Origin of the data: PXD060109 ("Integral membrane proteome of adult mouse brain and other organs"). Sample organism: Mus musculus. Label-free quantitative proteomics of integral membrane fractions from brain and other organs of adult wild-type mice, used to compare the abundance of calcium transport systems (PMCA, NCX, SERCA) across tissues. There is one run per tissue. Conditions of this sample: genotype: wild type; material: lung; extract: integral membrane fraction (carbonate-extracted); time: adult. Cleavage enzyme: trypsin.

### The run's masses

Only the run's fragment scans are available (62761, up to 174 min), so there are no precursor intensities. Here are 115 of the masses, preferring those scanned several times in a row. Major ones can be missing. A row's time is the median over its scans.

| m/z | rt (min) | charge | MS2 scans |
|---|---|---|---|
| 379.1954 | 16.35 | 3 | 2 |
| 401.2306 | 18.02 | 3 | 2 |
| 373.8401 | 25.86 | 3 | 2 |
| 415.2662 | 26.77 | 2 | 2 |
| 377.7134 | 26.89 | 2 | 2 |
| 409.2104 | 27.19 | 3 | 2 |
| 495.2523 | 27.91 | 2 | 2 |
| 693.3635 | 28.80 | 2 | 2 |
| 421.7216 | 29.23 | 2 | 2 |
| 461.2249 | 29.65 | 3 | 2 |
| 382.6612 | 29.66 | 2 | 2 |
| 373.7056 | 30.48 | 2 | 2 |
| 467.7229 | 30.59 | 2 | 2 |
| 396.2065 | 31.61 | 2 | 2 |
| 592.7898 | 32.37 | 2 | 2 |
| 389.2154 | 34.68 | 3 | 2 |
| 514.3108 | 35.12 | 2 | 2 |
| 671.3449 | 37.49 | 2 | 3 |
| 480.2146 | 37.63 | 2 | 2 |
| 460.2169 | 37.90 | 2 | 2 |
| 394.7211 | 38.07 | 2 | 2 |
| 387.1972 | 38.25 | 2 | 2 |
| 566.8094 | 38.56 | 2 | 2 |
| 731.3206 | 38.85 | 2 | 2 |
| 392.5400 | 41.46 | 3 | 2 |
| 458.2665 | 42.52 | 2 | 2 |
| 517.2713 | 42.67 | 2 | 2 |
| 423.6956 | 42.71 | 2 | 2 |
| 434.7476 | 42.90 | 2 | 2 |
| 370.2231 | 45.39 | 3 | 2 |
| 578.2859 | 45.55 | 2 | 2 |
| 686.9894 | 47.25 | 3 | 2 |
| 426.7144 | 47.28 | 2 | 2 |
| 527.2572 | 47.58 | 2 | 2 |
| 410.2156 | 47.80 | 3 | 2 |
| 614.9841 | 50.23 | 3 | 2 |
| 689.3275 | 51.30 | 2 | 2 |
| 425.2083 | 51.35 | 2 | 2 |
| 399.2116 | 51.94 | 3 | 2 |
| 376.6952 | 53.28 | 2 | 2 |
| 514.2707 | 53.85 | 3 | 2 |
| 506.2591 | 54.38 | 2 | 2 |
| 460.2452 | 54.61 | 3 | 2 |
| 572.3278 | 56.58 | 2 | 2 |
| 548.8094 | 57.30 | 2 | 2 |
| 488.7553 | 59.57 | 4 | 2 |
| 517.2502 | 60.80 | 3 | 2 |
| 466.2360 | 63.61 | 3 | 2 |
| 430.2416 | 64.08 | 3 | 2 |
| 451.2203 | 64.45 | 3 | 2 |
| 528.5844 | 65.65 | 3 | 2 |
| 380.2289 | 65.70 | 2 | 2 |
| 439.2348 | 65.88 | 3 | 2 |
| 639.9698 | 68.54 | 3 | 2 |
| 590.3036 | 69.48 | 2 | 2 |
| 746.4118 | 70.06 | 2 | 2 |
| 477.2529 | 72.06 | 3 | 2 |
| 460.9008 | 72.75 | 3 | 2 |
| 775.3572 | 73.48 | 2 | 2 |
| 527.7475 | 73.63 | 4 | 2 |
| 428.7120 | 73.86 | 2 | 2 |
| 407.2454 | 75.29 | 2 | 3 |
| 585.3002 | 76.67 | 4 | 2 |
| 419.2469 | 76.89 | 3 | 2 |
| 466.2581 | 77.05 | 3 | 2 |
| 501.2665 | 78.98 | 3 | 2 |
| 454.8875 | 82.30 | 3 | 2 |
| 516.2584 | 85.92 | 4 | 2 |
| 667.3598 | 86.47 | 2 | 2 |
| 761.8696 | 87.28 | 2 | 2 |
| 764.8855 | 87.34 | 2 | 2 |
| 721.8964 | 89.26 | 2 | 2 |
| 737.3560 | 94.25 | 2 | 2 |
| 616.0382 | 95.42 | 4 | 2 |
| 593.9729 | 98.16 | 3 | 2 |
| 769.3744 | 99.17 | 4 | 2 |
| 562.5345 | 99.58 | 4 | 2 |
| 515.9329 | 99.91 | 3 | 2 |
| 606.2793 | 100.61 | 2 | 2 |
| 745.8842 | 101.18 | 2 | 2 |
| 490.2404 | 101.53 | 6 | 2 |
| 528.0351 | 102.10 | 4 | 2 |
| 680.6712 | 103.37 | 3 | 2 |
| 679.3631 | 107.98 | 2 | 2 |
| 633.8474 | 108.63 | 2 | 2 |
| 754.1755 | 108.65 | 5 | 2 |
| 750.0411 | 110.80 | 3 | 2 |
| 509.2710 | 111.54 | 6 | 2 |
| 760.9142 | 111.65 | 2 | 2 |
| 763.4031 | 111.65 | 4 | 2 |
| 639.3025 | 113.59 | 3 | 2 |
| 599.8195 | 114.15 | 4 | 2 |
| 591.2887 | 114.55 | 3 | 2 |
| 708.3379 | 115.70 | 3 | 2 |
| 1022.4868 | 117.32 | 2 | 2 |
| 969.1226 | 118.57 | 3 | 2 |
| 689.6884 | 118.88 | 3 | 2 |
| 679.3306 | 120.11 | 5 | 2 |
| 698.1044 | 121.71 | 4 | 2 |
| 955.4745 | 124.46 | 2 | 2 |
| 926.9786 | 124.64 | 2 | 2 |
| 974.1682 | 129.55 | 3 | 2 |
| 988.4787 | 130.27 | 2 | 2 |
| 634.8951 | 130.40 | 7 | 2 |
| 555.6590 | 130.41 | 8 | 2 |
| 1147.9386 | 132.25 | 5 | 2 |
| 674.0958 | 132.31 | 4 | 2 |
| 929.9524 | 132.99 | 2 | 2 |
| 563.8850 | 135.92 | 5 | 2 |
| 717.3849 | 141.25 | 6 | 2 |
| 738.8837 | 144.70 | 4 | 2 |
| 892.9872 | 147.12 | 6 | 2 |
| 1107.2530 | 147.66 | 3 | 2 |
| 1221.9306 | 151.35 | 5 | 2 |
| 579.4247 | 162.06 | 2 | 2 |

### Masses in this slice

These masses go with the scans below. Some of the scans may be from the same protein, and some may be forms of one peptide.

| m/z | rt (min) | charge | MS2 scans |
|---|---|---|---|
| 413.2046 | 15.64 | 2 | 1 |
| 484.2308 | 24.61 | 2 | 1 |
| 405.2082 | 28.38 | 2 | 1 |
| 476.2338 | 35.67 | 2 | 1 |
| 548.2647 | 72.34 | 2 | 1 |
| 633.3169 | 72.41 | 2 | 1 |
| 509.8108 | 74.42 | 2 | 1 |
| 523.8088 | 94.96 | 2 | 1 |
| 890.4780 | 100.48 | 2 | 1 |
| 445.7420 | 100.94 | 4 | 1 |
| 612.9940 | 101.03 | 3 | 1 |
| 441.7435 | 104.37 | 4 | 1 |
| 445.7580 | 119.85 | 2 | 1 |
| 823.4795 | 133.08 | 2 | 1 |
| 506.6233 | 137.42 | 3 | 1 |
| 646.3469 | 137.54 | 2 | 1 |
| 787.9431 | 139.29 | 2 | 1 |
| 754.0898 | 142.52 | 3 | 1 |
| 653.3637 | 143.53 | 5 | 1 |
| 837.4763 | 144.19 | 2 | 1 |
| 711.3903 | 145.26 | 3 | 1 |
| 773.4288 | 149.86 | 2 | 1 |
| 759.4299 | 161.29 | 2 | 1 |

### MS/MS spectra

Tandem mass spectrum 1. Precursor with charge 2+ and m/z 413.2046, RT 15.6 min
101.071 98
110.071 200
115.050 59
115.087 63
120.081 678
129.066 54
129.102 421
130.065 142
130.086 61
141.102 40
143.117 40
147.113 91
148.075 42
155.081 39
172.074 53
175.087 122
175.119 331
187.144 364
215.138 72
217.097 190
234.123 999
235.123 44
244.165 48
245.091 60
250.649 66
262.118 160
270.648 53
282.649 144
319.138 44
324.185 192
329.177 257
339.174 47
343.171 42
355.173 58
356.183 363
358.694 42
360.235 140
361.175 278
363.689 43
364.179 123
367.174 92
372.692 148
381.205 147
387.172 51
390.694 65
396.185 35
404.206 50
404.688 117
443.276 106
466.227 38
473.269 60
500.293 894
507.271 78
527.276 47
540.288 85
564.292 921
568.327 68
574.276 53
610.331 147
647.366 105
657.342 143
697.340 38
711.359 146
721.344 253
Ions assigned:
- y1, 175.119
- y3, 360.235
- y4, 507.271
- y5, 564.292
- y5^2, 282.649
- y6, 711.359
- y6^2, 356.183
- b2, 262.118
- b3, 319.138
- y5-64, 500.293
- y5-64^2, 250.649
- y6-64, 647.366
- y6-64^2, 324.185
- b2-17, 245.091
- a2, 234.123
- parent-64^2, 381.205
- parent-17^2, 404.688
- immonium F, 120.081
Proposed peptides:
* NFGM[Oxidation]GKR: 0.99
Protein: Cytochrome P450 2F2 (Cyp2f2, P33267) (or a close relative)

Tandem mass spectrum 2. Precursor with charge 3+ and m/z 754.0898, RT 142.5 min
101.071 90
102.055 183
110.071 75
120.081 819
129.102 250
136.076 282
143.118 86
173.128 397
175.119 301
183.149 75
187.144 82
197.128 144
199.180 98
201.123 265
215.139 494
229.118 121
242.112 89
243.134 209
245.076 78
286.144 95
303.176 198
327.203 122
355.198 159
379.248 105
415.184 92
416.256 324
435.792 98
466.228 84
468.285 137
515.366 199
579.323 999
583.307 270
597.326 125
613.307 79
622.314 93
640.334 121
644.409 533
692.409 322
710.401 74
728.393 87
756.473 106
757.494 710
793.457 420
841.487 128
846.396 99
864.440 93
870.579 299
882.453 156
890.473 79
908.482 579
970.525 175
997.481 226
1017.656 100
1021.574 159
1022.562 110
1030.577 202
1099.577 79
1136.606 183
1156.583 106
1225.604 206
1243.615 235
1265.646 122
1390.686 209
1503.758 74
Ions assigned:
- y4, 515.366
- y5, 644.409
- y6, 757.494
- y6^2, 379.248
- y7, 870.579
- y7^2, 435.792
- y8, 1017.656
- y12^2, 710.401
- y17^2, 1030.577
- b2, 201.123
- b6, 728.393
- b7, 841.487
- b8, 970.525
- b9, 1099.577
- b10, 1156.583
- b11, 1243.615
- b11^2, 622.314
- b12, 1390.686
- b13, 1503.758
- y1-18, 129.102
- y17-18^2, 1021.574
- b11-18, 1225.604
- b11-18^2, 613.307
- b15-18^2, 864.440
- a2, 173.128
- internal EV, 229.118
- immonium E, 102.055
- immonium F, 120.081
Proposed peptides:
* SIEERILEEGSFLLEVLRK: 0.99
Protein: Cytochrome P450 2F2 (Cyp2f2, P33267)
Looks chimeric with: ELPSGLLDGLEDLDTLYLQR, charge 3, m/z 754.06; its peaks: y1 175.119, b2 243.134, y2 303.176, y4 579.323, b6 597.326, y5 692.409, y6 793.457, b9 882.453, y7 908.482, y10 1265.646

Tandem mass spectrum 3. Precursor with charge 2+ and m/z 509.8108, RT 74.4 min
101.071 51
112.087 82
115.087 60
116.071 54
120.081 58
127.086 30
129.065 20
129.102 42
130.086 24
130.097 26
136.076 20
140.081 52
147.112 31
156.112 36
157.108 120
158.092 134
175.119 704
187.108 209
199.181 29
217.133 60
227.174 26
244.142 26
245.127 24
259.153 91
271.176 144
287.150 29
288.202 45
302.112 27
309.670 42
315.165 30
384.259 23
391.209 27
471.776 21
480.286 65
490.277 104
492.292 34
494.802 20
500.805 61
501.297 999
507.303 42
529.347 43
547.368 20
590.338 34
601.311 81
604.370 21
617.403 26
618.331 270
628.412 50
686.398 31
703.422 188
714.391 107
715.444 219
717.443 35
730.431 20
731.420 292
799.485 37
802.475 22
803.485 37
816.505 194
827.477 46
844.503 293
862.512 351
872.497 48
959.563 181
Ions assigned:
- y1, 175.119
- y2, 288.202
- y4, 529.347
- y5, 628.412
- y6, 715.444
- y7, 862.512
- b3, 391.209
- b4, 490.277
- b5, 618.331
- b5^2, 309.670
- b6, 731.420
- b7, 844.503
- y1-18, 157.108
- y1-17, 158.092
- y2-17, 271.176
- y3-17, 384.259
- b2-17, 287.150
- b5-17, 601.311
- b6-17, 714.391
- b7-17, 827.477
- a5, 590.338
- a6, 703.422
- a7, 816.505
- parent-18^2, 500.805
- parent-17^2, 501.297
- internal SV, 187.108
- internal IL-28, 199.181
- internal IL, 227.174
- internal SVQ, 315.165
- immonium Q, 101.071
- immonium R-17, 112.087
- immonium F, 120.081
Proposed peptides:
* RFSVQILR: 0.99
Protein: Cytochrome P450 2F2 (Cyp2f2, P33267)

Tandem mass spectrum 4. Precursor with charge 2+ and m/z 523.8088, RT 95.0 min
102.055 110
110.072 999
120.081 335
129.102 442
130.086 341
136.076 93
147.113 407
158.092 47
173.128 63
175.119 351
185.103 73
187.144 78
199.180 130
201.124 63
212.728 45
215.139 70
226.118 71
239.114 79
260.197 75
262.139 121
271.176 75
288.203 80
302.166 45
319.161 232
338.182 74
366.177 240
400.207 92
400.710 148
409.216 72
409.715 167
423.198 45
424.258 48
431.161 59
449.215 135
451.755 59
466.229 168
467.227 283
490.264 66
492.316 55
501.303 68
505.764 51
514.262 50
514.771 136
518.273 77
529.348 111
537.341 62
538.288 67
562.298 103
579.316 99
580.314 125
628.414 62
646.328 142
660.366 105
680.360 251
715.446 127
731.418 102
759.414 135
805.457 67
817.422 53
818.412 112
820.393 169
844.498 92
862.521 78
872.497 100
Compared with scan 3, the neutral mass is about 28.00 Da heavier. Shared peaks include that scan's y1, y2, y4, y5, y6 and y7. Shifted by that mass: scan 3's b4 to 518.273, b5 to 646.328, b6 to 759.414, b7 to 872.497.
Ions assigned:
- y1, 175.119
- y2, 288.203
- y4, 529.348
- y5, 628.414
- y6, 715.446
- y7, 862.521
- b1, 185.103
- b4, 518.273
- b5, 646.328
- b6, 759.414
- b7, 872.497
- y1-17, 158.092
- y2-17, 271.176
- y7-18, 844.498
- a6, 731.418
- immonium F, 120.081
Proposed peptides:
* [Formyl]-RFSVQILR: 0.80
Protein: Cytochrome P450 2F2 (Cyp2f2, P33267), if the peptide is right

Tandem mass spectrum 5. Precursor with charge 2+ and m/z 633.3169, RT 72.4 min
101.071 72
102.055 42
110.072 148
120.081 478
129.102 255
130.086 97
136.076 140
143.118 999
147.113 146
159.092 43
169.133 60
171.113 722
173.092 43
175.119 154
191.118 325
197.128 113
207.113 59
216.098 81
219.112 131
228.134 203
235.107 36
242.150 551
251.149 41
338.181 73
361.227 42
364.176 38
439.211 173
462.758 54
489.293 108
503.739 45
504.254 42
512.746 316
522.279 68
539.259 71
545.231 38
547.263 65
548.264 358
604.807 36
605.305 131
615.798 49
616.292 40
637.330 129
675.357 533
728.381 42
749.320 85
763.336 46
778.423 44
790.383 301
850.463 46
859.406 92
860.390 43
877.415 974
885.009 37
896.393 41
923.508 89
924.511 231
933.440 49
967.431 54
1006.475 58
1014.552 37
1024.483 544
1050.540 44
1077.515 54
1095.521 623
Ions assigned:
- y1, 147.113
- y3, 489.293
- y5, 675.357
- y5^2, 338.181
- y6, 790.383
- y7, 877.415
- y7^2, 439.211
- y8, 1024.483
- y8^2, 512.746
- y9, 1095.521
- y9^2, 548.264
- y10^2, 604.807
- b2, 171.113
- b3, 242.150
- b9, 933.440
- y1-18, 129.102
- y1-17, 130.086
- y7-18, 859.406
- y7-17, 860.390
- y8-18, 1006.475
- y8-18^2, 503.739
- y9-18, 1077.515
- y9-18^2, 539.259
- a2, 143.118
- internal AF-28, 191.118
- internal FS-28, 207.113
- internal AF, 219.112
- internal FS, 235.107
- immonium E, 102.055
- immonium F, 120.081
- immonium W, 159.092
Proposed peptides:
* GIAFSDGERWK: 0.99
Protein: Cytochrome P450 2F2 (Cyp2f2, P33267)

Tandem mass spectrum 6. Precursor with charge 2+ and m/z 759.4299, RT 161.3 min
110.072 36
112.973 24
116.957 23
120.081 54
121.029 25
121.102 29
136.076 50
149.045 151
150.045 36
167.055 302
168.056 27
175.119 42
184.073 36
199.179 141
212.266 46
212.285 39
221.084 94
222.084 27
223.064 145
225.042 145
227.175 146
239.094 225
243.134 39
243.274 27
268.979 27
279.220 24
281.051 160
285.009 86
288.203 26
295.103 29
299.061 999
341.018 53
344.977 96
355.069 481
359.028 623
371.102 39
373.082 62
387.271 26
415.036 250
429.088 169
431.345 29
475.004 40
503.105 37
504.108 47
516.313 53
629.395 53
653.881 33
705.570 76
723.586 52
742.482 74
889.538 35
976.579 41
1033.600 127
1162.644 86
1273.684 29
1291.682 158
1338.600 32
Ions assigned:
- y1, 175.119
- y2, 288.203
- y3, 387.271
- y4, 516.313
- y5, 629.395
- y6, 742.482
- y8, 976.579
- y9, 1033.600
- y10, 1162.644
- y11, 1291.682
- b2, 227.175
- y11-18, 1273.684
- a2, 199.179
- immonium F, 120.081
Proposed peptides:
* ILEEGSFLLEVLR: 0.99
Protein: Cytochrome P450 2F2 (Cyp2f2, P33267)

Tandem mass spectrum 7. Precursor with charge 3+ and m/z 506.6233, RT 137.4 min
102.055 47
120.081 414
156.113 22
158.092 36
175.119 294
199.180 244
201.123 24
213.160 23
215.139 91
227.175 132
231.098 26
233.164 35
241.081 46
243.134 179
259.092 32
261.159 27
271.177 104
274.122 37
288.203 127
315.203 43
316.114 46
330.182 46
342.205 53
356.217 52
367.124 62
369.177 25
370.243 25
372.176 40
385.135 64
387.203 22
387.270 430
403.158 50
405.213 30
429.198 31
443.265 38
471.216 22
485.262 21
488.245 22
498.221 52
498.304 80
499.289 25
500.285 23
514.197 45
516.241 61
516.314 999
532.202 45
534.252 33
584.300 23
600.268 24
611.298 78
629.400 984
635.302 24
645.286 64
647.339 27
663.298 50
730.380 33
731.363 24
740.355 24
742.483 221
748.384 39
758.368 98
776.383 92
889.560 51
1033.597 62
Same neutral mass as scan 6, at another charge, but 24 min earlier. Recurring here: that scan's b2, y1, y2, y3, y4, y5, y6 and y9.
Ions assigned:
- y1, 175.119
- y2, 288.203
- y3, 387.270
- y4, 516.314
- y5, 629.400
- y5^2, 315.203
- y6, 742.483
- y7, 889.560
- y9, 1033.597
- b2, 227.175
- b3, 356.217
- b4, 485.262
- b7, 776.383
- y1-17, 158.092
- y2-17, 271.177
- y3-17, 370.243
- y4-18, 498.304
- y4-17, 499.289
- b6-18, 611.298
- b7-18, 758.368
- a2, 199.180
- a7, 748.384
- internal VL, 213.160
- internal LE-28, 215.139
- internal EE-28, 231.098
- internal FL-28, 233.164
- internal EE-18, 241.081
- internal LE, 243.134
- internal EE, 259.092
- internal FL, 261.159
- internal EEG, 316.114
- internal LEV, 342.205
- internal LEE, 372.176
- internal GSFL, 405.213
- internal LEEG, 429.198
- immonium E, 102.055
- immonium F, 120.081
Proposed peptides:
* ILEEGSFLLEVLR: 0.99
Protein: Cytochrome P450 2F2 (Cyp2f2, P33267)

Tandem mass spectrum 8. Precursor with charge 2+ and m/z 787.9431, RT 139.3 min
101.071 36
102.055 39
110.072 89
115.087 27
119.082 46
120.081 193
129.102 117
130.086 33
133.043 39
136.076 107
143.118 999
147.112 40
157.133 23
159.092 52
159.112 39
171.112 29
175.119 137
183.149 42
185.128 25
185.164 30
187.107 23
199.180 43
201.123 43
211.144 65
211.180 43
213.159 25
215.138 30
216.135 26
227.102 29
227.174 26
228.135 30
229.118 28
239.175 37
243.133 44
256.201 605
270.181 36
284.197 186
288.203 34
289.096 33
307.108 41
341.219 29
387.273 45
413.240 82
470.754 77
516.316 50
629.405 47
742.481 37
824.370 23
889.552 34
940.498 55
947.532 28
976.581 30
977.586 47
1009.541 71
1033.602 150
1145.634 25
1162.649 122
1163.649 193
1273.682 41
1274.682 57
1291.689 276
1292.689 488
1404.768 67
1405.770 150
Relative to scan 7, this peptide measures about 57.02 Da heavier. Recurring here: scan 7's y1, y2, y3, y4, y6, y7 and y9. Shifted by that mass: scan 7's b2 to 284.197, b3 to 413.240.
Ions assigned:
- y1, 175.119
- y2, 288.203
- y3, 387.273
- y4, 516.316
- y6, 742.481
- y7, 889.552
- y8, 976.581
- y9, 1033.602
- y10, 1162.649
- y11, 1291.689
- y12, 1404.768
- b1, 171.112
- b2, 284.197
- b3, 413.240
- y11-18, 1273.682
- a1, 143.118
- a2, 256.201
- internal VL-28, 185.164
- internal LL-28, 199.180
- internal EV-28, 201.123
- internal VL, 213.159
- internal LE-28, 215.138
- internal LL, 227.174
- internal EV, 229.118
- internal LE, 243.133
- immonium E, 102.055
- immonium F, 120.081
- y11-18 13C, 1274.682
Proposed peptides:
* [Carbamidomethyl]-ILEEGSFLLEVLR: 0.85
Protein: Cytochrome P450 2F2 (Cyp2f2, P33267)

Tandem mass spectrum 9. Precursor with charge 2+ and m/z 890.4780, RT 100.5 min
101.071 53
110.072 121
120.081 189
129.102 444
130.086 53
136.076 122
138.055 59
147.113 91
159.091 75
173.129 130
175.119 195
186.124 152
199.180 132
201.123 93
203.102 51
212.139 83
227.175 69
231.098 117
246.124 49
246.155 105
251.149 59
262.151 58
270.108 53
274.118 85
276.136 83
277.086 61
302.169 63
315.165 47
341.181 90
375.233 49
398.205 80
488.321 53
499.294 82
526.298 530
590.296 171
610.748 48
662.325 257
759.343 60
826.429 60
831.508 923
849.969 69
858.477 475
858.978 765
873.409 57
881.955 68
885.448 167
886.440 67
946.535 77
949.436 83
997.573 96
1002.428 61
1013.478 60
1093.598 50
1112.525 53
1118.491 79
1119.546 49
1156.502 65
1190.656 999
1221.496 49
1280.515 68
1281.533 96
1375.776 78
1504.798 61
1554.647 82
Ions assigned:
- y1, 175.119
- y2, 262.151
- y3, 375.233
- y4, 488.321
- y7, 831.508
- y8, 946.535
- y9, 1093.598
- y10, 1190.656
- y12, 1375.776
- y13, 1504.798
- y14^2, 826.429
- b2, 276.136
- b5, 590.296
- b8, 949.436
- b2-64, 212.139
- b3-64, 341.181
- b4-64, 398.205
- b5-64, 526.298
- b8-64, 885.448
- parent-64^2, 858.477
- parent-17^2, 881.955
- internal EGK, 315.165
- immonium F, 120.081
- parent-64^2 13C, 858.978
Proposed peptides:
* KM[Oxidation]EGKPFDPVFILSR: 0.99
Protein: Cytochrome P450 2F2 (Cyp2f2, P33267)

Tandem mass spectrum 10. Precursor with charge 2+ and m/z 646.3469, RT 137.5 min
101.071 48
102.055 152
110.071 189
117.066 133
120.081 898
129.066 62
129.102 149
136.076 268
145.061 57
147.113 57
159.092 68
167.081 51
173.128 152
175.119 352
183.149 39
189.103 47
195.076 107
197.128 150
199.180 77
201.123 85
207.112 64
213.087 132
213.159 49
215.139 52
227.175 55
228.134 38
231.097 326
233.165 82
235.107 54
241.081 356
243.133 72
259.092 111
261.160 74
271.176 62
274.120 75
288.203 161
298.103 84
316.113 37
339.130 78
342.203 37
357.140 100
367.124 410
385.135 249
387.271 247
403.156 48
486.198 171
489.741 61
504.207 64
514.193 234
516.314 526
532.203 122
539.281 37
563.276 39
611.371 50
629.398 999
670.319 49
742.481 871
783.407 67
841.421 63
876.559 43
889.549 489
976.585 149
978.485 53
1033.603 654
Against scan 6, this peptide measures about 226.17 Da lighter. Shared peaks include scan 6's y1, y2, y3, y4, y5, y6, y8 and y9.
Ions assigned:
- y1, 175.119
- y2, 288.203
- y3, 387.271
- y4, 516.314
- y5, 629.398
- y6, 742.481
- y7, 889.549
- y8, 976.585
- y9, 1033.603
- b2, 259.092
- b3, 316.113
- y2-17, 271.176
- b2-18, 241.081
- b3-18, 298.103
- b4-18, 385.135
- b5-18, 532.203
- a1, 102.055
- a2, 231.097
- internal GS-28, 117.066
- internal GS, 145.061
- internal LL-28, 199.180
- internal SF-28, 207.112
- internal VL, 213.159
- internal LE-28, 215.139
- internal LL, 227.175
- internal FL-28, 233.165
- internal SF, 235.107
- internal LE, 243.133
- internal FL, 261.160
- internal LEV, 342.203
- immonium F, 120.081
Proposed peptides:
* EEGSFLLEVLR: 0.99
Protein: Cytochrome P450 2F2 (Cyp2f2, P33267)

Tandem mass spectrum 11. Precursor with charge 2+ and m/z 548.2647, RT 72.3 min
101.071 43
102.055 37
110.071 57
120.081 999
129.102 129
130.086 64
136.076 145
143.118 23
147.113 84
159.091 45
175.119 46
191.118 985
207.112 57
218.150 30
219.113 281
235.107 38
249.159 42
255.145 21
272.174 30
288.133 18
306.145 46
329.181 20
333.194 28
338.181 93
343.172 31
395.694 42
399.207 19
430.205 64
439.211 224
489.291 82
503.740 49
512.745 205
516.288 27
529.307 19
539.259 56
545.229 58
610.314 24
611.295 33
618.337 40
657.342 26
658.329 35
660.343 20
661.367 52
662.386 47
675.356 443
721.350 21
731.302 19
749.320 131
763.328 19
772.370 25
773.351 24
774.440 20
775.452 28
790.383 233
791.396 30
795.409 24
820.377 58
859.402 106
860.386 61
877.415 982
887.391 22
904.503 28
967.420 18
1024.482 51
Compared with scan 5, this peptide measures about 170.10 Da lighter. The peaks in common include that scan's y3, y5, y5^2, y6, y7, y7^2, y8 and y8^2. Moved by the same mass: scan 5's b9 to 763.328 (b7 here).
Ions assigned:
- y1, 147.113
- y2, 333.194
- y3, 489.291
- y4, 618.337
- y5, 675.356
- y5^2, 338.181
- y6, 790.383
- y6^2, 395.694
- y7, 877.415
- y7^2, 439.211
- y8, 1024.482
- y8^2, 512.745
- b2, 219.113
- b3, 306.145
- b7, 763.328
- y1-18, 129.102
- y1-17, 130.086
- y5-18, 657.342
- y5-17, 658.329
- y6-18, 772.370
- y6-17, 773.351
- y7-18, 859.402
- y7-17, 860.386
- y7-18^2, 430.205
- y8-18^2, 503.740
- b3-18, 288.133
- a2, 191.118
- parent-18^2, 539.259
- internal FS-28, 207.112
- internal FS, 235.107
- internal GER, 343.172
- immonium E, 102.055
- immonium F, 120.081
- immonium W, 159.091
Proposed peptides:
* AFSDGERWK: 0.99
Protein: Cytochrome P450 2F2 (Cyp2f2, P33267)

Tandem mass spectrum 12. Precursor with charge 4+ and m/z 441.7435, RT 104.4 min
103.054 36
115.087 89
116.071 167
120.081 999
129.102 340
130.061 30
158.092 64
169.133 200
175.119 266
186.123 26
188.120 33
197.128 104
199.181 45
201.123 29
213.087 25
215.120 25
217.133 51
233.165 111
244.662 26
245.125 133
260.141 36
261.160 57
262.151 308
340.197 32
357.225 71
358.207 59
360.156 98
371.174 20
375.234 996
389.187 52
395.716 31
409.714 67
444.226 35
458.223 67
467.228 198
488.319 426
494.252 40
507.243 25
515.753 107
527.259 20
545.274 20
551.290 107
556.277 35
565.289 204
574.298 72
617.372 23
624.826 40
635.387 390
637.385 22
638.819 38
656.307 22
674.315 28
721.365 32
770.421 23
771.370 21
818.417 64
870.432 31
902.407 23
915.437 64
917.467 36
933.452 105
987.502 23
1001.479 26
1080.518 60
Relative to scan 9, the neutral mass is about 16.00 Da lighter. Shared peaks include that scan's y1, y2, y3 and y4. Moved by the same mass: scan 9's b2 to 260.141, b5 to 574.298, b8 to 933.452.
Ions assigned:
- y1, 175.119
- y2, 262.151
- y3, 375.234
- y3^2, 188.120
- y4, 488.319
- y4^2, 244.662
- y5, 635.387
- b2, 260.141
- b3, 389.187
- b5, 574.298
- b7, 818.417
- b7^2, 409.714
- b8, 933.452
- b8^2, 467.228
- b9^2, 515.753
- b10^2, 565.289
- b11^2, 638.819
- y1-17, 158.092
- y2-17, 245.125
- y3-18, 357.225
- y3-17, 358.207
- y5-18, 617.372
- b3-18, 371.174
- b8-18, 915.437
- b8-18^2, 458.223
- b9-17^2, 507.243
- b10-18^2, 556.277
- internal PV-28, 169.133
- internal GK, 186.123
- internal PV, 197.128
- internal LS, 201.123
- internal DP, 213.087
- internal FI-28, 233.165
- internal FI, 261.160
- internal PFD, 360.156
- immonium F, 120.081
Proposed peptides:
* KMEGKPFDPVFILSR: 0.99
Protein: Cytochrome P450 2F2 (Cyp2f2, P33267)

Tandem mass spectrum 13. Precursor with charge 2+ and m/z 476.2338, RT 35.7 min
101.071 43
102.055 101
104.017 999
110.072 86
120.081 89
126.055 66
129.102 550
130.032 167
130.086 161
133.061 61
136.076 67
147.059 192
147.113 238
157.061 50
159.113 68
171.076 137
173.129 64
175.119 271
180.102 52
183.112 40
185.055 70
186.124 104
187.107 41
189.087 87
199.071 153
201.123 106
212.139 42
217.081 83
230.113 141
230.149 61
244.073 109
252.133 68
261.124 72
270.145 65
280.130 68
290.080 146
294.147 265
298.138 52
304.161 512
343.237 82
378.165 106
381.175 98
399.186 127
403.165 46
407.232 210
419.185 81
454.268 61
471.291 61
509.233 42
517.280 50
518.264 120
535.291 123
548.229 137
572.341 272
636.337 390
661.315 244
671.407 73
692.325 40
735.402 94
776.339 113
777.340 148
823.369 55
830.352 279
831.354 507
Ions assigned:
- y3, 378.165
- y6, 692.325
- y7, 823.369
- immonium E, 102.055
- immonium F, 120.081
Proposed peptides:
* KMEGKPFD: 0.55
Protein: Cytochrome P450 2F2 (Cyp2f2, P33267), if the peptide is right

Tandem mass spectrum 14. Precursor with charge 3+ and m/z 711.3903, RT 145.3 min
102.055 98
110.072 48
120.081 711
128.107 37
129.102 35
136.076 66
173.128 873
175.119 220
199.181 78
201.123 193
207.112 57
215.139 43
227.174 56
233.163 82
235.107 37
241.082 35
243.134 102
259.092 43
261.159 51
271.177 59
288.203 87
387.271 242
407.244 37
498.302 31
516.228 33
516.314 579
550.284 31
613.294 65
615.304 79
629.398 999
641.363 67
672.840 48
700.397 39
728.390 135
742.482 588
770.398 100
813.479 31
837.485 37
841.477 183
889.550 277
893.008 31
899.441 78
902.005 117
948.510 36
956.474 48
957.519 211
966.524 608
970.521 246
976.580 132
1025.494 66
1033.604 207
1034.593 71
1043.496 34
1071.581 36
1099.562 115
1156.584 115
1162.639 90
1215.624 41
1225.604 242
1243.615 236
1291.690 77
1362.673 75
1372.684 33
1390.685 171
Relative to scan 2, the neutral mass is about 128.10 Da lighter. Shared peaks include that scan's b2, b6, b7, b8, b9, b10, b11 and b12. Moved by the same mass: that scan's y4 to 387.271 (y3 here), y5 to 516.314 (y4 here), y6 to 629.398 (y5 here), y7 to 742.482 (y6 here), y8 to 889.550 (y7 here).
Ions assigned:
- y1, 175.119
- y2, 288.203
- y3, 387.271
- y4, 516.314
- y5, 629.398
- y6, 742.482
- y7, 889.550
- y8, 976.580
- y9, 1033.604
- y10, 1162.639
- y11, 1291.690
- y14^2, 837.485
- y15^2, 902.005
- y16^2, 966.524
- b2, 201.123
- b5, 615.304
- b6, 728.390
- b7, 841.477
- b8, 970.521
- b9, 1099.562
- b9^2, 550.284
- b10, 1156.584
- b11, 1243.615
- b12, 1390.685
- y2-17, 271.177
- y4-18, 498.302
- y16-18^2, 957.519
- b11-18, 1225.604
- b12-18, 1372.684
- a2, 173.128
- a6, 700.397
- a7, 813.479
- a11, 1215.624
- internal IL-28, 199.181
- internal SF-28, 207.112
- internal IE-28, 215.139
- internal IL, 227.174
- internal FL-28, 233.163
- internal SF, 235.107
- internal EE-18, 241.082
- internal IE, 243.134
- internal EE, 259.092
- internal FL, 261.159
- immonium E, 102.055
- immonium F, 120.081
Proposed peptides:
* SIEERILEEGSFLLEVLR: 0.99
Protein: Cytochrome P450 2F2 (Cyp2f2, P33267)

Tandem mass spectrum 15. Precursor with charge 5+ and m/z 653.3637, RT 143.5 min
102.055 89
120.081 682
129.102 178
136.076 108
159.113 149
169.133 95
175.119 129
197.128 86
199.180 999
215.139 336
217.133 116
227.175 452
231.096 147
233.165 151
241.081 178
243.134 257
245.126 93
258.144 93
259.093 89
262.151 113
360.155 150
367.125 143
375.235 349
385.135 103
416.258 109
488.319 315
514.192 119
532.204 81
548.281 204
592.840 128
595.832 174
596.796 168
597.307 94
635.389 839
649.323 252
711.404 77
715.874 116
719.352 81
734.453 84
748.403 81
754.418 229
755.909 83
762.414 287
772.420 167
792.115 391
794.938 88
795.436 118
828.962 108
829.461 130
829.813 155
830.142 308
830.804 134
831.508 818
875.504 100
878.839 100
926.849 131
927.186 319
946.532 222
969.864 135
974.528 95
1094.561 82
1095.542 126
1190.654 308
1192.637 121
Relative to scan 12, this peptide measures about 1498.84 Da heavier. The peaks in common include that scan's y1, y2, y3, y4 and y5.
Ions assigned:
- y1, 175.119
- y2, 262.151
- y3, 375.235
- y4, 488.319
- y5, 635.389
- y6, 734.453
- y7, 831.508
- y7^2, 416.258
- y8, 946.532
- y10, 1190.654
- y10^2, 595.832
- y18^3, 711.404
- y19^3, 754.418
- y20^3, 792.115
- y21^3, 829.813
- y22^3, 878.839
- y24^3, 926.849
- y25^3, 969.864
- b2, 227.175
- y2-17, 245.126
- a2, 199.180
- internal PV-28, 169.133
- internal PV, 197.128
- internal LE-28, 215.139
- internal EE-28, 231.096
- internal EE-18, 241.081
- internal LE, 243.134
- internal EE, 259.093
- internal PFD, 360.155
- immonium E, 102.055
- immonium F, 120.081
- y21^3 13C, 830.142
- y24^3 13C, 927.186
Proposed peptides:
* ILEEGSFLLEVLRKMEGKPFDPVFILSR: 0.99
Protein: Cytochrome P450 2F2 (Cyp2f2, P33267)
Looks chimeric with: SVAALLAGTTEAILTPFER, charge 3, m/z 654.03; its peaks: b3 258.144, y4 548.281, y6 762.414, y7 875.504

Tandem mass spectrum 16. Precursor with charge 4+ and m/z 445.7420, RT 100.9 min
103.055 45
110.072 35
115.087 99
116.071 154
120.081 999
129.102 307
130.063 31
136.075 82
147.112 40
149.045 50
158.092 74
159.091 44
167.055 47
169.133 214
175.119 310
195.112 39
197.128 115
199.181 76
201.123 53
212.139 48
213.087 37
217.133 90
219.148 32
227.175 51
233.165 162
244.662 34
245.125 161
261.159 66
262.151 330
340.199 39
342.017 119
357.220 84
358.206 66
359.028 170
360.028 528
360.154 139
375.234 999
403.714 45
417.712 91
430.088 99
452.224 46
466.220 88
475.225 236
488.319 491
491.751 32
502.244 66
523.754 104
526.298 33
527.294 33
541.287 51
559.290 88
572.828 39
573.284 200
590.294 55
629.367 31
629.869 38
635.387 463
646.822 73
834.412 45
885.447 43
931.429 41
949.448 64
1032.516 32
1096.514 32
The same neutral mass as scan 9, at another charge and at about the same time. Recurring here: that scan's b5, b8, y1, y2, y3 and y4.
Ions assigned:
- y1, 175.119
- y2, 262.151
- y3, 375.234
- y4, 488.319
- y4^2, 244.662
- y5, 635.387
- b5, 590.294
- b7, 834.412
- b7^2, 417.712
- b8, 949.448
- b8^2, 475.225
- b9^2, 523.754
- b10^2, 573.284
- b11^2, 646.822
- y1-17, 158.092
- y2-17, 245.125
- y3-18, 357.220
- y3-17, 358.206
- b2-64, 212.139
- b5-64, 526.298
- b8-64, 885.447
- b8-18, 931.429
- b8-18^2, 466.220
- internal PV-28, 169.133
- internal PV, 197.128
- internal IL-28, 199.181
- internal LS, 201.123
- internal DP, 213.087
- internal IL, 227.175
- internal FI-28, 233.165
- internal FI, 261.159
- internal PFD, 360.154
- immonium F, 120.081
Proposed peptides:
* KM[Oxidation]EGKPFDPVFILSR: 0.99
Protein: Cytochrome P450 2F2 (Cyp2f2, P33267)

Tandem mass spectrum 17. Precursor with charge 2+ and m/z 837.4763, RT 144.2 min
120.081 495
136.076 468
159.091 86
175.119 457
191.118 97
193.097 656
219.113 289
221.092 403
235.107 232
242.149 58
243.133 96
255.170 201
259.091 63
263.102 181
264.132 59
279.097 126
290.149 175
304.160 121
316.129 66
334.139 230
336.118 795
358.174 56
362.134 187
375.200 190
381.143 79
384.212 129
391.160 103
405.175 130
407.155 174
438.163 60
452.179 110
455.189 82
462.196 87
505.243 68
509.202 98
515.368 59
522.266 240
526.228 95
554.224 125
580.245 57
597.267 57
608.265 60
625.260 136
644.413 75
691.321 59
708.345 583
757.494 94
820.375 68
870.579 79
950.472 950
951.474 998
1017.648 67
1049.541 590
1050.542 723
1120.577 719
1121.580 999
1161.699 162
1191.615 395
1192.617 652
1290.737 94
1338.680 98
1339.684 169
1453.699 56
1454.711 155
Ions assigned:
- y4, 515.368
- y5, 644.413
- y6, 757.494
- y7, 870.579
- y8, 1017.648
- y10, 1161.699
- y11, 1290.737
- b2, 255.170
- b3, 384.212
- immonium F, 120.081
Proposed peptides:
* [Formyl]-ILEEGSFLLEVLRK: 0.35
Protein: Cytochrome P450 2F2 (Cyp2f2, P33267), if the peptide is right

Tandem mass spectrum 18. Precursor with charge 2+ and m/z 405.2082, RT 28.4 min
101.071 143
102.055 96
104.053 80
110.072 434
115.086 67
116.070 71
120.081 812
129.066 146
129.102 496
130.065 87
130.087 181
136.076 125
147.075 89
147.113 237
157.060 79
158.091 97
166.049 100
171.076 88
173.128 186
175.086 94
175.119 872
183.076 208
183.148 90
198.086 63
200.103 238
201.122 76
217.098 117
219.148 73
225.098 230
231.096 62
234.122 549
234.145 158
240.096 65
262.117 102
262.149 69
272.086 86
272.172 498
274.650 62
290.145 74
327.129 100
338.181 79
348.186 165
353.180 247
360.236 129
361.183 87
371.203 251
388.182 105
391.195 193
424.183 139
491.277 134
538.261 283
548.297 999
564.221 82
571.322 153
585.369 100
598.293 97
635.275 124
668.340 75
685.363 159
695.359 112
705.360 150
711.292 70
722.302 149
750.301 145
Compared with scan 1, this peptide measures about 15.99 Da lighter. Shared peaks include that scan's b2, y1 and y3. Shifted by that mass, divided by the ion's charge: scan 1's y4 to 491.277, y5 to 548.297, y5^2 to 274.650, y6 to 695.359, y6^2 to 348.186.
Ions assigned:
- y1, 175.119
- y3, 360.236
- y4, 491.277
- y5, 548.297
- y5^2, 274.650
- y6, 695.359
- y6^2, 348.186
- b2, 262.117
- y1-17, 158.091
- a2, 234.122
- immonium M, 104.053
- immonium F, 120.081
Proposed peptides:
* NFGMGKR: 0.99
Protein: Cytochrome P450 2F2 (Cyp2f2, P33267) (or a close relative)

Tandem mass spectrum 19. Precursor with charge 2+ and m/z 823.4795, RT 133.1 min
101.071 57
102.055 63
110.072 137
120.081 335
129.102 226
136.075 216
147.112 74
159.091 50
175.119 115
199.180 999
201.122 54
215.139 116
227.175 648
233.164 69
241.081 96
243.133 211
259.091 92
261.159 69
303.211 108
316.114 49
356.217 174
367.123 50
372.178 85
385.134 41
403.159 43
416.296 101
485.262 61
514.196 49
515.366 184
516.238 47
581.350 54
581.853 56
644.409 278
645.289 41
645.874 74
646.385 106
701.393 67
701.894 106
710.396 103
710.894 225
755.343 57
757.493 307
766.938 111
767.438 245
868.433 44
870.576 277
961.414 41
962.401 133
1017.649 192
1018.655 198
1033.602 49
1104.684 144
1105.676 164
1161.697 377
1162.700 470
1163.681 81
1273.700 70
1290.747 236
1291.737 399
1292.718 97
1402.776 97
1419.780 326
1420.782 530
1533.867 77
Against scan 7, this peptide measures about 128.10 Da heavier. Shared peaks include that scan's b2, b3 and b4. Moved by the same mass: that scan's y1 to 303.211 (y2 here), y2 to 416.296 (y3 here), y3 to 515.366 (y4 here), y4 to 644.409 (y5 here), y5 to 757.493 (y6 here).
Ions assigned:
- y1, 147.112
- y2, 303.211
- y3, 416.296
- y4, 515.366
- y5, 644.409
- y6, 757.493
- y7, 870.576
- y8, 1017.649
- y9, 1104.684
- y10, 1161.697
- y10^2, 581.350
- y11, 1290.747
- y11^2, 645.874
- y12, 1419.780
- y12^2, 710.396
- y13^2, 766.938
- b2, 227.175
- b3, 356.217
- b4, 485.262
- y1-18, 129.102
- y12-18^2, 701.393
- a2, 199.180
- internal LE-28, 215.139
- internal FL-28, 233.164
- internal EE-18, 241.081
- internal LE, 243.133
- internal EE, 259.091
- internal FL, 261.159
- internal EEG, 316.114
- internal LEE, 372.178
- immonium E, 102.055
- immonium F, 120.081
- y10^2 13C, 581.853
- y12-18^2 13C, 701.894
- y8 13C, 1018.655
- y10 13C, 1162.700
- y12 13C, 1420.782
Proposed peptides:
* ILEEGSFLLEVLRK: 0.99
Protein: Cytochrome P450 2F2 (Cyp2f2, P33267)

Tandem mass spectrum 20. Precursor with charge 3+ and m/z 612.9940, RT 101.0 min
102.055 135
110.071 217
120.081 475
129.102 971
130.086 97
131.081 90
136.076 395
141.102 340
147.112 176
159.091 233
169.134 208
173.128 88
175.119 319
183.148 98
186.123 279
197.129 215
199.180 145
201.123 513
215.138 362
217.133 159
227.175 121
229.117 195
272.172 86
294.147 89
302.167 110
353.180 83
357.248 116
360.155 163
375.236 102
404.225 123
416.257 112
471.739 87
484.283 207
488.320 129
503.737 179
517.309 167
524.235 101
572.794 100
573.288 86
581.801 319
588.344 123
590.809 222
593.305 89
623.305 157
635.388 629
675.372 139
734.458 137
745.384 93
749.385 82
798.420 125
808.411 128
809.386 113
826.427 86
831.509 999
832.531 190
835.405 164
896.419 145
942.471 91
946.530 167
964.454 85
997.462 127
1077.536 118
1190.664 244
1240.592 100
Against scan 9, this peptide measures about 57.02 Da heavier. The peaks in common include that scan's y1, y3, y4, y7, y8, y10 and y14^2.
Ions assigned:
- y1, 175.119
- y3, 375.236
- y4, 488.320
- y5, 635.388
- y6, 734.458
- y7, 831.509
- y7^2, 416.257
- y8, 946.530
- y10, 1190.664
- y14^2, 826.427
- b8^2, 503.737
- b8-64, 942.471
- internal PFD, 360.155
- immonium E, 102.055
- immonium F, 120.081
Proposed peptides:
* K[Carbamidomethyl]M[Oxidation]EGKPFDPVFILSR: 0.55
* [Carbamidomethyl]-KM[Oxidation]EGKPFDPVFILSR: 0.20
* KM[Oxidation]EGK[Carbamidomethyl]PFDPVFILSR: 0.10
Protein: Cytochrome P450 2F2 (Cyp2f2, P33267)

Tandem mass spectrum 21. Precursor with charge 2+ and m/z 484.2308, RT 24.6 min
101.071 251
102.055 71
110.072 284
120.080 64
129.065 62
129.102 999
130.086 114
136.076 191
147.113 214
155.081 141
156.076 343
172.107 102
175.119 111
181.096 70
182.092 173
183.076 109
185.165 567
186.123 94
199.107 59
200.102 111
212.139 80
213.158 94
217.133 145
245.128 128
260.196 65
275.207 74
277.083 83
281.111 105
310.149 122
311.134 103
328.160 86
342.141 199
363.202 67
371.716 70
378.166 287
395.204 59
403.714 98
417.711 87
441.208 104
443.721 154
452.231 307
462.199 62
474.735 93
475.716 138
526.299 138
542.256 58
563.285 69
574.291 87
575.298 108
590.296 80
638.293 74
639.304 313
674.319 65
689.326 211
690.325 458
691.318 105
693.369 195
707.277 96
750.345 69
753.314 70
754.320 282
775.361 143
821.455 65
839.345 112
Against scan 9, the neutral mass is about 812.49 Da lighter. Recurring here: scan 9's b5. Moved by the same mass: scan 9's y9 to 281.111 (y2 here), y10 to 378.166 (y3 here), y12 to 563.285 (y5 here).
Ions assigned:
- y2, 281.111
- y3, 378.166
- y5, 563.285
- y7, 839.345
- b4, 462.199
- b5, 590.296
- b7^2, 417.711
- y6-18, 674.319
- y7-64, 775.361
- b2-64, 212.139
- b5-64, 526.299
- parent-64^2, 452.231
- parent-17^2, 475.716
- immonium E, 102.055
- immonium F, 120.080
Proposed peptides:
* KM[Oxidation]EGKPFD: 0.90
Protein: Cytochrome P450 2F2 (Cyp2f2, P33267)

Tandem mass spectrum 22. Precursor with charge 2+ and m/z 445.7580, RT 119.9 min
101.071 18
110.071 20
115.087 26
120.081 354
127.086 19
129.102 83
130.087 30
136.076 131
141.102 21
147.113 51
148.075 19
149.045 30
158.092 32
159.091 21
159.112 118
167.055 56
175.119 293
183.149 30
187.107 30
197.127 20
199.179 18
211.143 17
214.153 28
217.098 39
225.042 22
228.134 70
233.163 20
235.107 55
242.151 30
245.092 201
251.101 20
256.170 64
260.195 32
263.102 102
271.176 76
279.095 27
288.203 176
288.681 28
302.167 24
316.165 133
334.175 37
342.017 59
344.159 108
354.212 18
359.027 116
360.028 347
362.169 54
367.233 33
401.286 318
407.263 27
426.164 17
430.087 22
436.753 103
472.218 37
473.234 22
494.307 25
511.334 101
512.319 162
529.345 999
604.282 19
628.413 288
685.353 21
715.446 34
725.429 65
Relative to scan 3, this peptide measures about 128.11 Da lighter. The peaks in common include scan 3's y1, y2, y4, y5 and y6. Moved by the same mass: scan 3's b3 to 263.102 (b2 here), b4 to 362.169 (b3 here).
Ions assigned:
- y1, 175.119
- y2, 288.203
- y3, 401.286
- y4, 529.345
- y5, 628.413
- y6, 715.446
- b2, 263.102
- b3, 362.169
- y1-17, 158.092
- y2-17, 271.176
- y4-18, 511.334
- y4-17, 512.319
- b2-18, 245.092
- b3-18, 344.159
- b4-18, 472.218
- a1, 148.075
- a2, 235.107
- a3, 334.175
- parent-18^2, 436.753
- internal SV-28, 159.112
- internal SV, 187.107
- internal QI-28, 214.153
- internal VQ, 228.134
- internal QI, 242.151
- immonium Q, 101.071
- immonium F, 120.081
Proposed peptides:
* [Formyl]-FSVQILR: 0.90
Protein: Cytochrome P450 2F2 (Cyp2f2, P33267)

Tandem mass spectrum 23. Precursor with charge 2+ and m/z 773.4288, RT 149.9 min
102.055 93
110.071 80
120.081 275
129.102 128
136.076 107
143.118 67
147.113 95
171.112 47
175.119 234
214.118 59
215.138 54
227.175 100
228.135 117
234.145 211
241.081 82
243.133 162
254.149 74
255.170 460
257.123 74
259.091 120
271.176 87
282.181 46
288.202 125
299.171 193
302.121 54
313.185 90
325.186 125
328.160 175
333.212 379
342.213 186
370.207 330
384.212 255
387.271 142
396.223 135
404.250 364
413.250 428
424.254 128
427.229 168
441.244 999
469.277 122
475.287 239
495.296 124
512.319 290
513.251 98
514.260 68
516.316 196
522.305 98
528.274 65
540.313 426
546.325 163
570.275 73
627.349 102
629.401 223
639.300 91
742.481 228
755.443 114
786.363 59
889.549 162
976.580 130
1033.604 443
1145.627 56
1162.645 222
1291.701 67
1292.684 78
Relative to scan 7, this peptide measures about 27.99 Da heavier. Recurring here: scan 7's y1, y2, y3, y4, y5, y6, y7 and y9. Moved by the same mass: scan 7's b2 to 255.170, b3 to 384.212, b4 to 513.251.
Ions assigned:
- y1, 175.119
- y2, 288.202
- y3, 387.271
- y4, 516.316
- y5, 629.401
- y6, 742.481
- y7, 889.549
- y8, 976.580
- y9, 1033.604
- y10, 1162.645
- b2, 255.170
- b3, 384.212
- b4, 513.251
- b5, 570.275
- y2-17, 271.176
- y10-17, 1145.627
- b6-18, 639.300
- b7-18, 786.363
- a2, 227.175
- immonium E, 102.055
- immonium F, 120.081
Proposed peptides:
* [Formyl]-ILEEGSFLLEVLR: 0.85
Protein: Cytochrome P450 2F2 (Cyp2f2, P33267)

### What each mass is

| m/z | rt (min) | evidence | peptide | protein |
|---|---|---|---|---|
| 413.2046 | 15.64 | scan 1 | NFGM[Oxidation]GKR | Cyp2f2 (or a close relative) |
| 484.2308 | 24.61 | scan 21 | KM[Oxidation]EGKPFD | Cyp2f2 |
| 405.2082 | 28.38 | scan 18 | NFGMGKR | Cyp2f2 (or a close relative) |
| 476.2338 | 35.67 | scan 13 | KMEGKPFD (uncertain) | Cyp2f2, if the peptide is right |
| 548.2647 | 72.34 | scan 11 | AFSDGERWK | Cyp2f2 |
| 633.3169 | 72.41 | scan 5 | GIAFSDGERWK | Cyp2f2 |
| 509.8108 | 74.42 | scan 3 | RFSVQILR | Cyp2f2 |
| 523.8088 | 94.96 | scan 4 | [Formyl]-RFSVQILR (uncertain) | Cyp2f2, if the peptide is right |
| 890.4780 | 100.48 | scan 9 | KM[Oxidation]EGKPFDPVFILSR | Cyp2f2 |
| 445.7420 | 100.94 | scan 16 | KM[Oxidation]EGKPFDPVFILSR | Cyp2f2 |
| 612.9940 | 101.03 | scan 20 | K[Carbamidomethyl]M[Oxidation]EGKPFDPVFILSR (site uncertain) | Cyp2f2 |
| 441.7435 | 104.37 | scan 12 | KMEGKPFDPVFILSR | Cyp2f2 |
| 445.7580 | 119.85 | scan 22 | [Formyl]-FSVQILR | Cyp2f2 |
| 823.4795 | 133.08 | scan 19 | ILEEGSFLLEVLRK | Cyp2f2 |
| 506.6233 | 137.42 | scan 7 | ILEEGSFLLEVLR | Cyp2f2 |
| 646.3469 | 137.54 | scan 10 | EEGSFLLEVLR | Cyp2f2 |
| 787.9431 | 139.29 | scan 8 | [Carbamidomethyl]-ILEEGSFLLEVLR | Cyp2f2 |
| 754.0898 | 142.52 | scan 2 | SIEERILEEGSFLLEVLRK | Cyp2f2 |
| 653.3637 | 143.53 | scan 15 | ILEEGSFLLEVLRKMEGKPFDPVFILSR | Cyp2f2 |
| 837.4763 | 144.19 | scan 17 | [Formyl]-ILEEGSFLLEVLRK (only a guess) | Cyp2f2, if the peptide is right |
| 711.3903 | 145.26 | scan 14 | SIEERILEEGSFLLEVLR | Cyp2f2 |
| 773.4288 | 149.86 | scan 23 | [Formyl]-ILEEGSFLLEVLR | Cyp2f2 |
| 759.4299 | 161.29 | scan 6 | ILEEGSFLLEVLR | Cyp2f2 |

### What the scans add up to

- Scans 1, 2, 3, 5, 6, 7, 8, 9, 10, 11, 12, 14, 15, 16, 18, 19, 20, 21, 22 and 23: 13 peptides of Cytochrome P450 2F2 (Cyp2f2, P33267). These scans cover residues 112-122 and 126-173 of its 491 residues. 1 of the peptides could also come from a close relative. Scans 4, 13 and 17 may belong here too.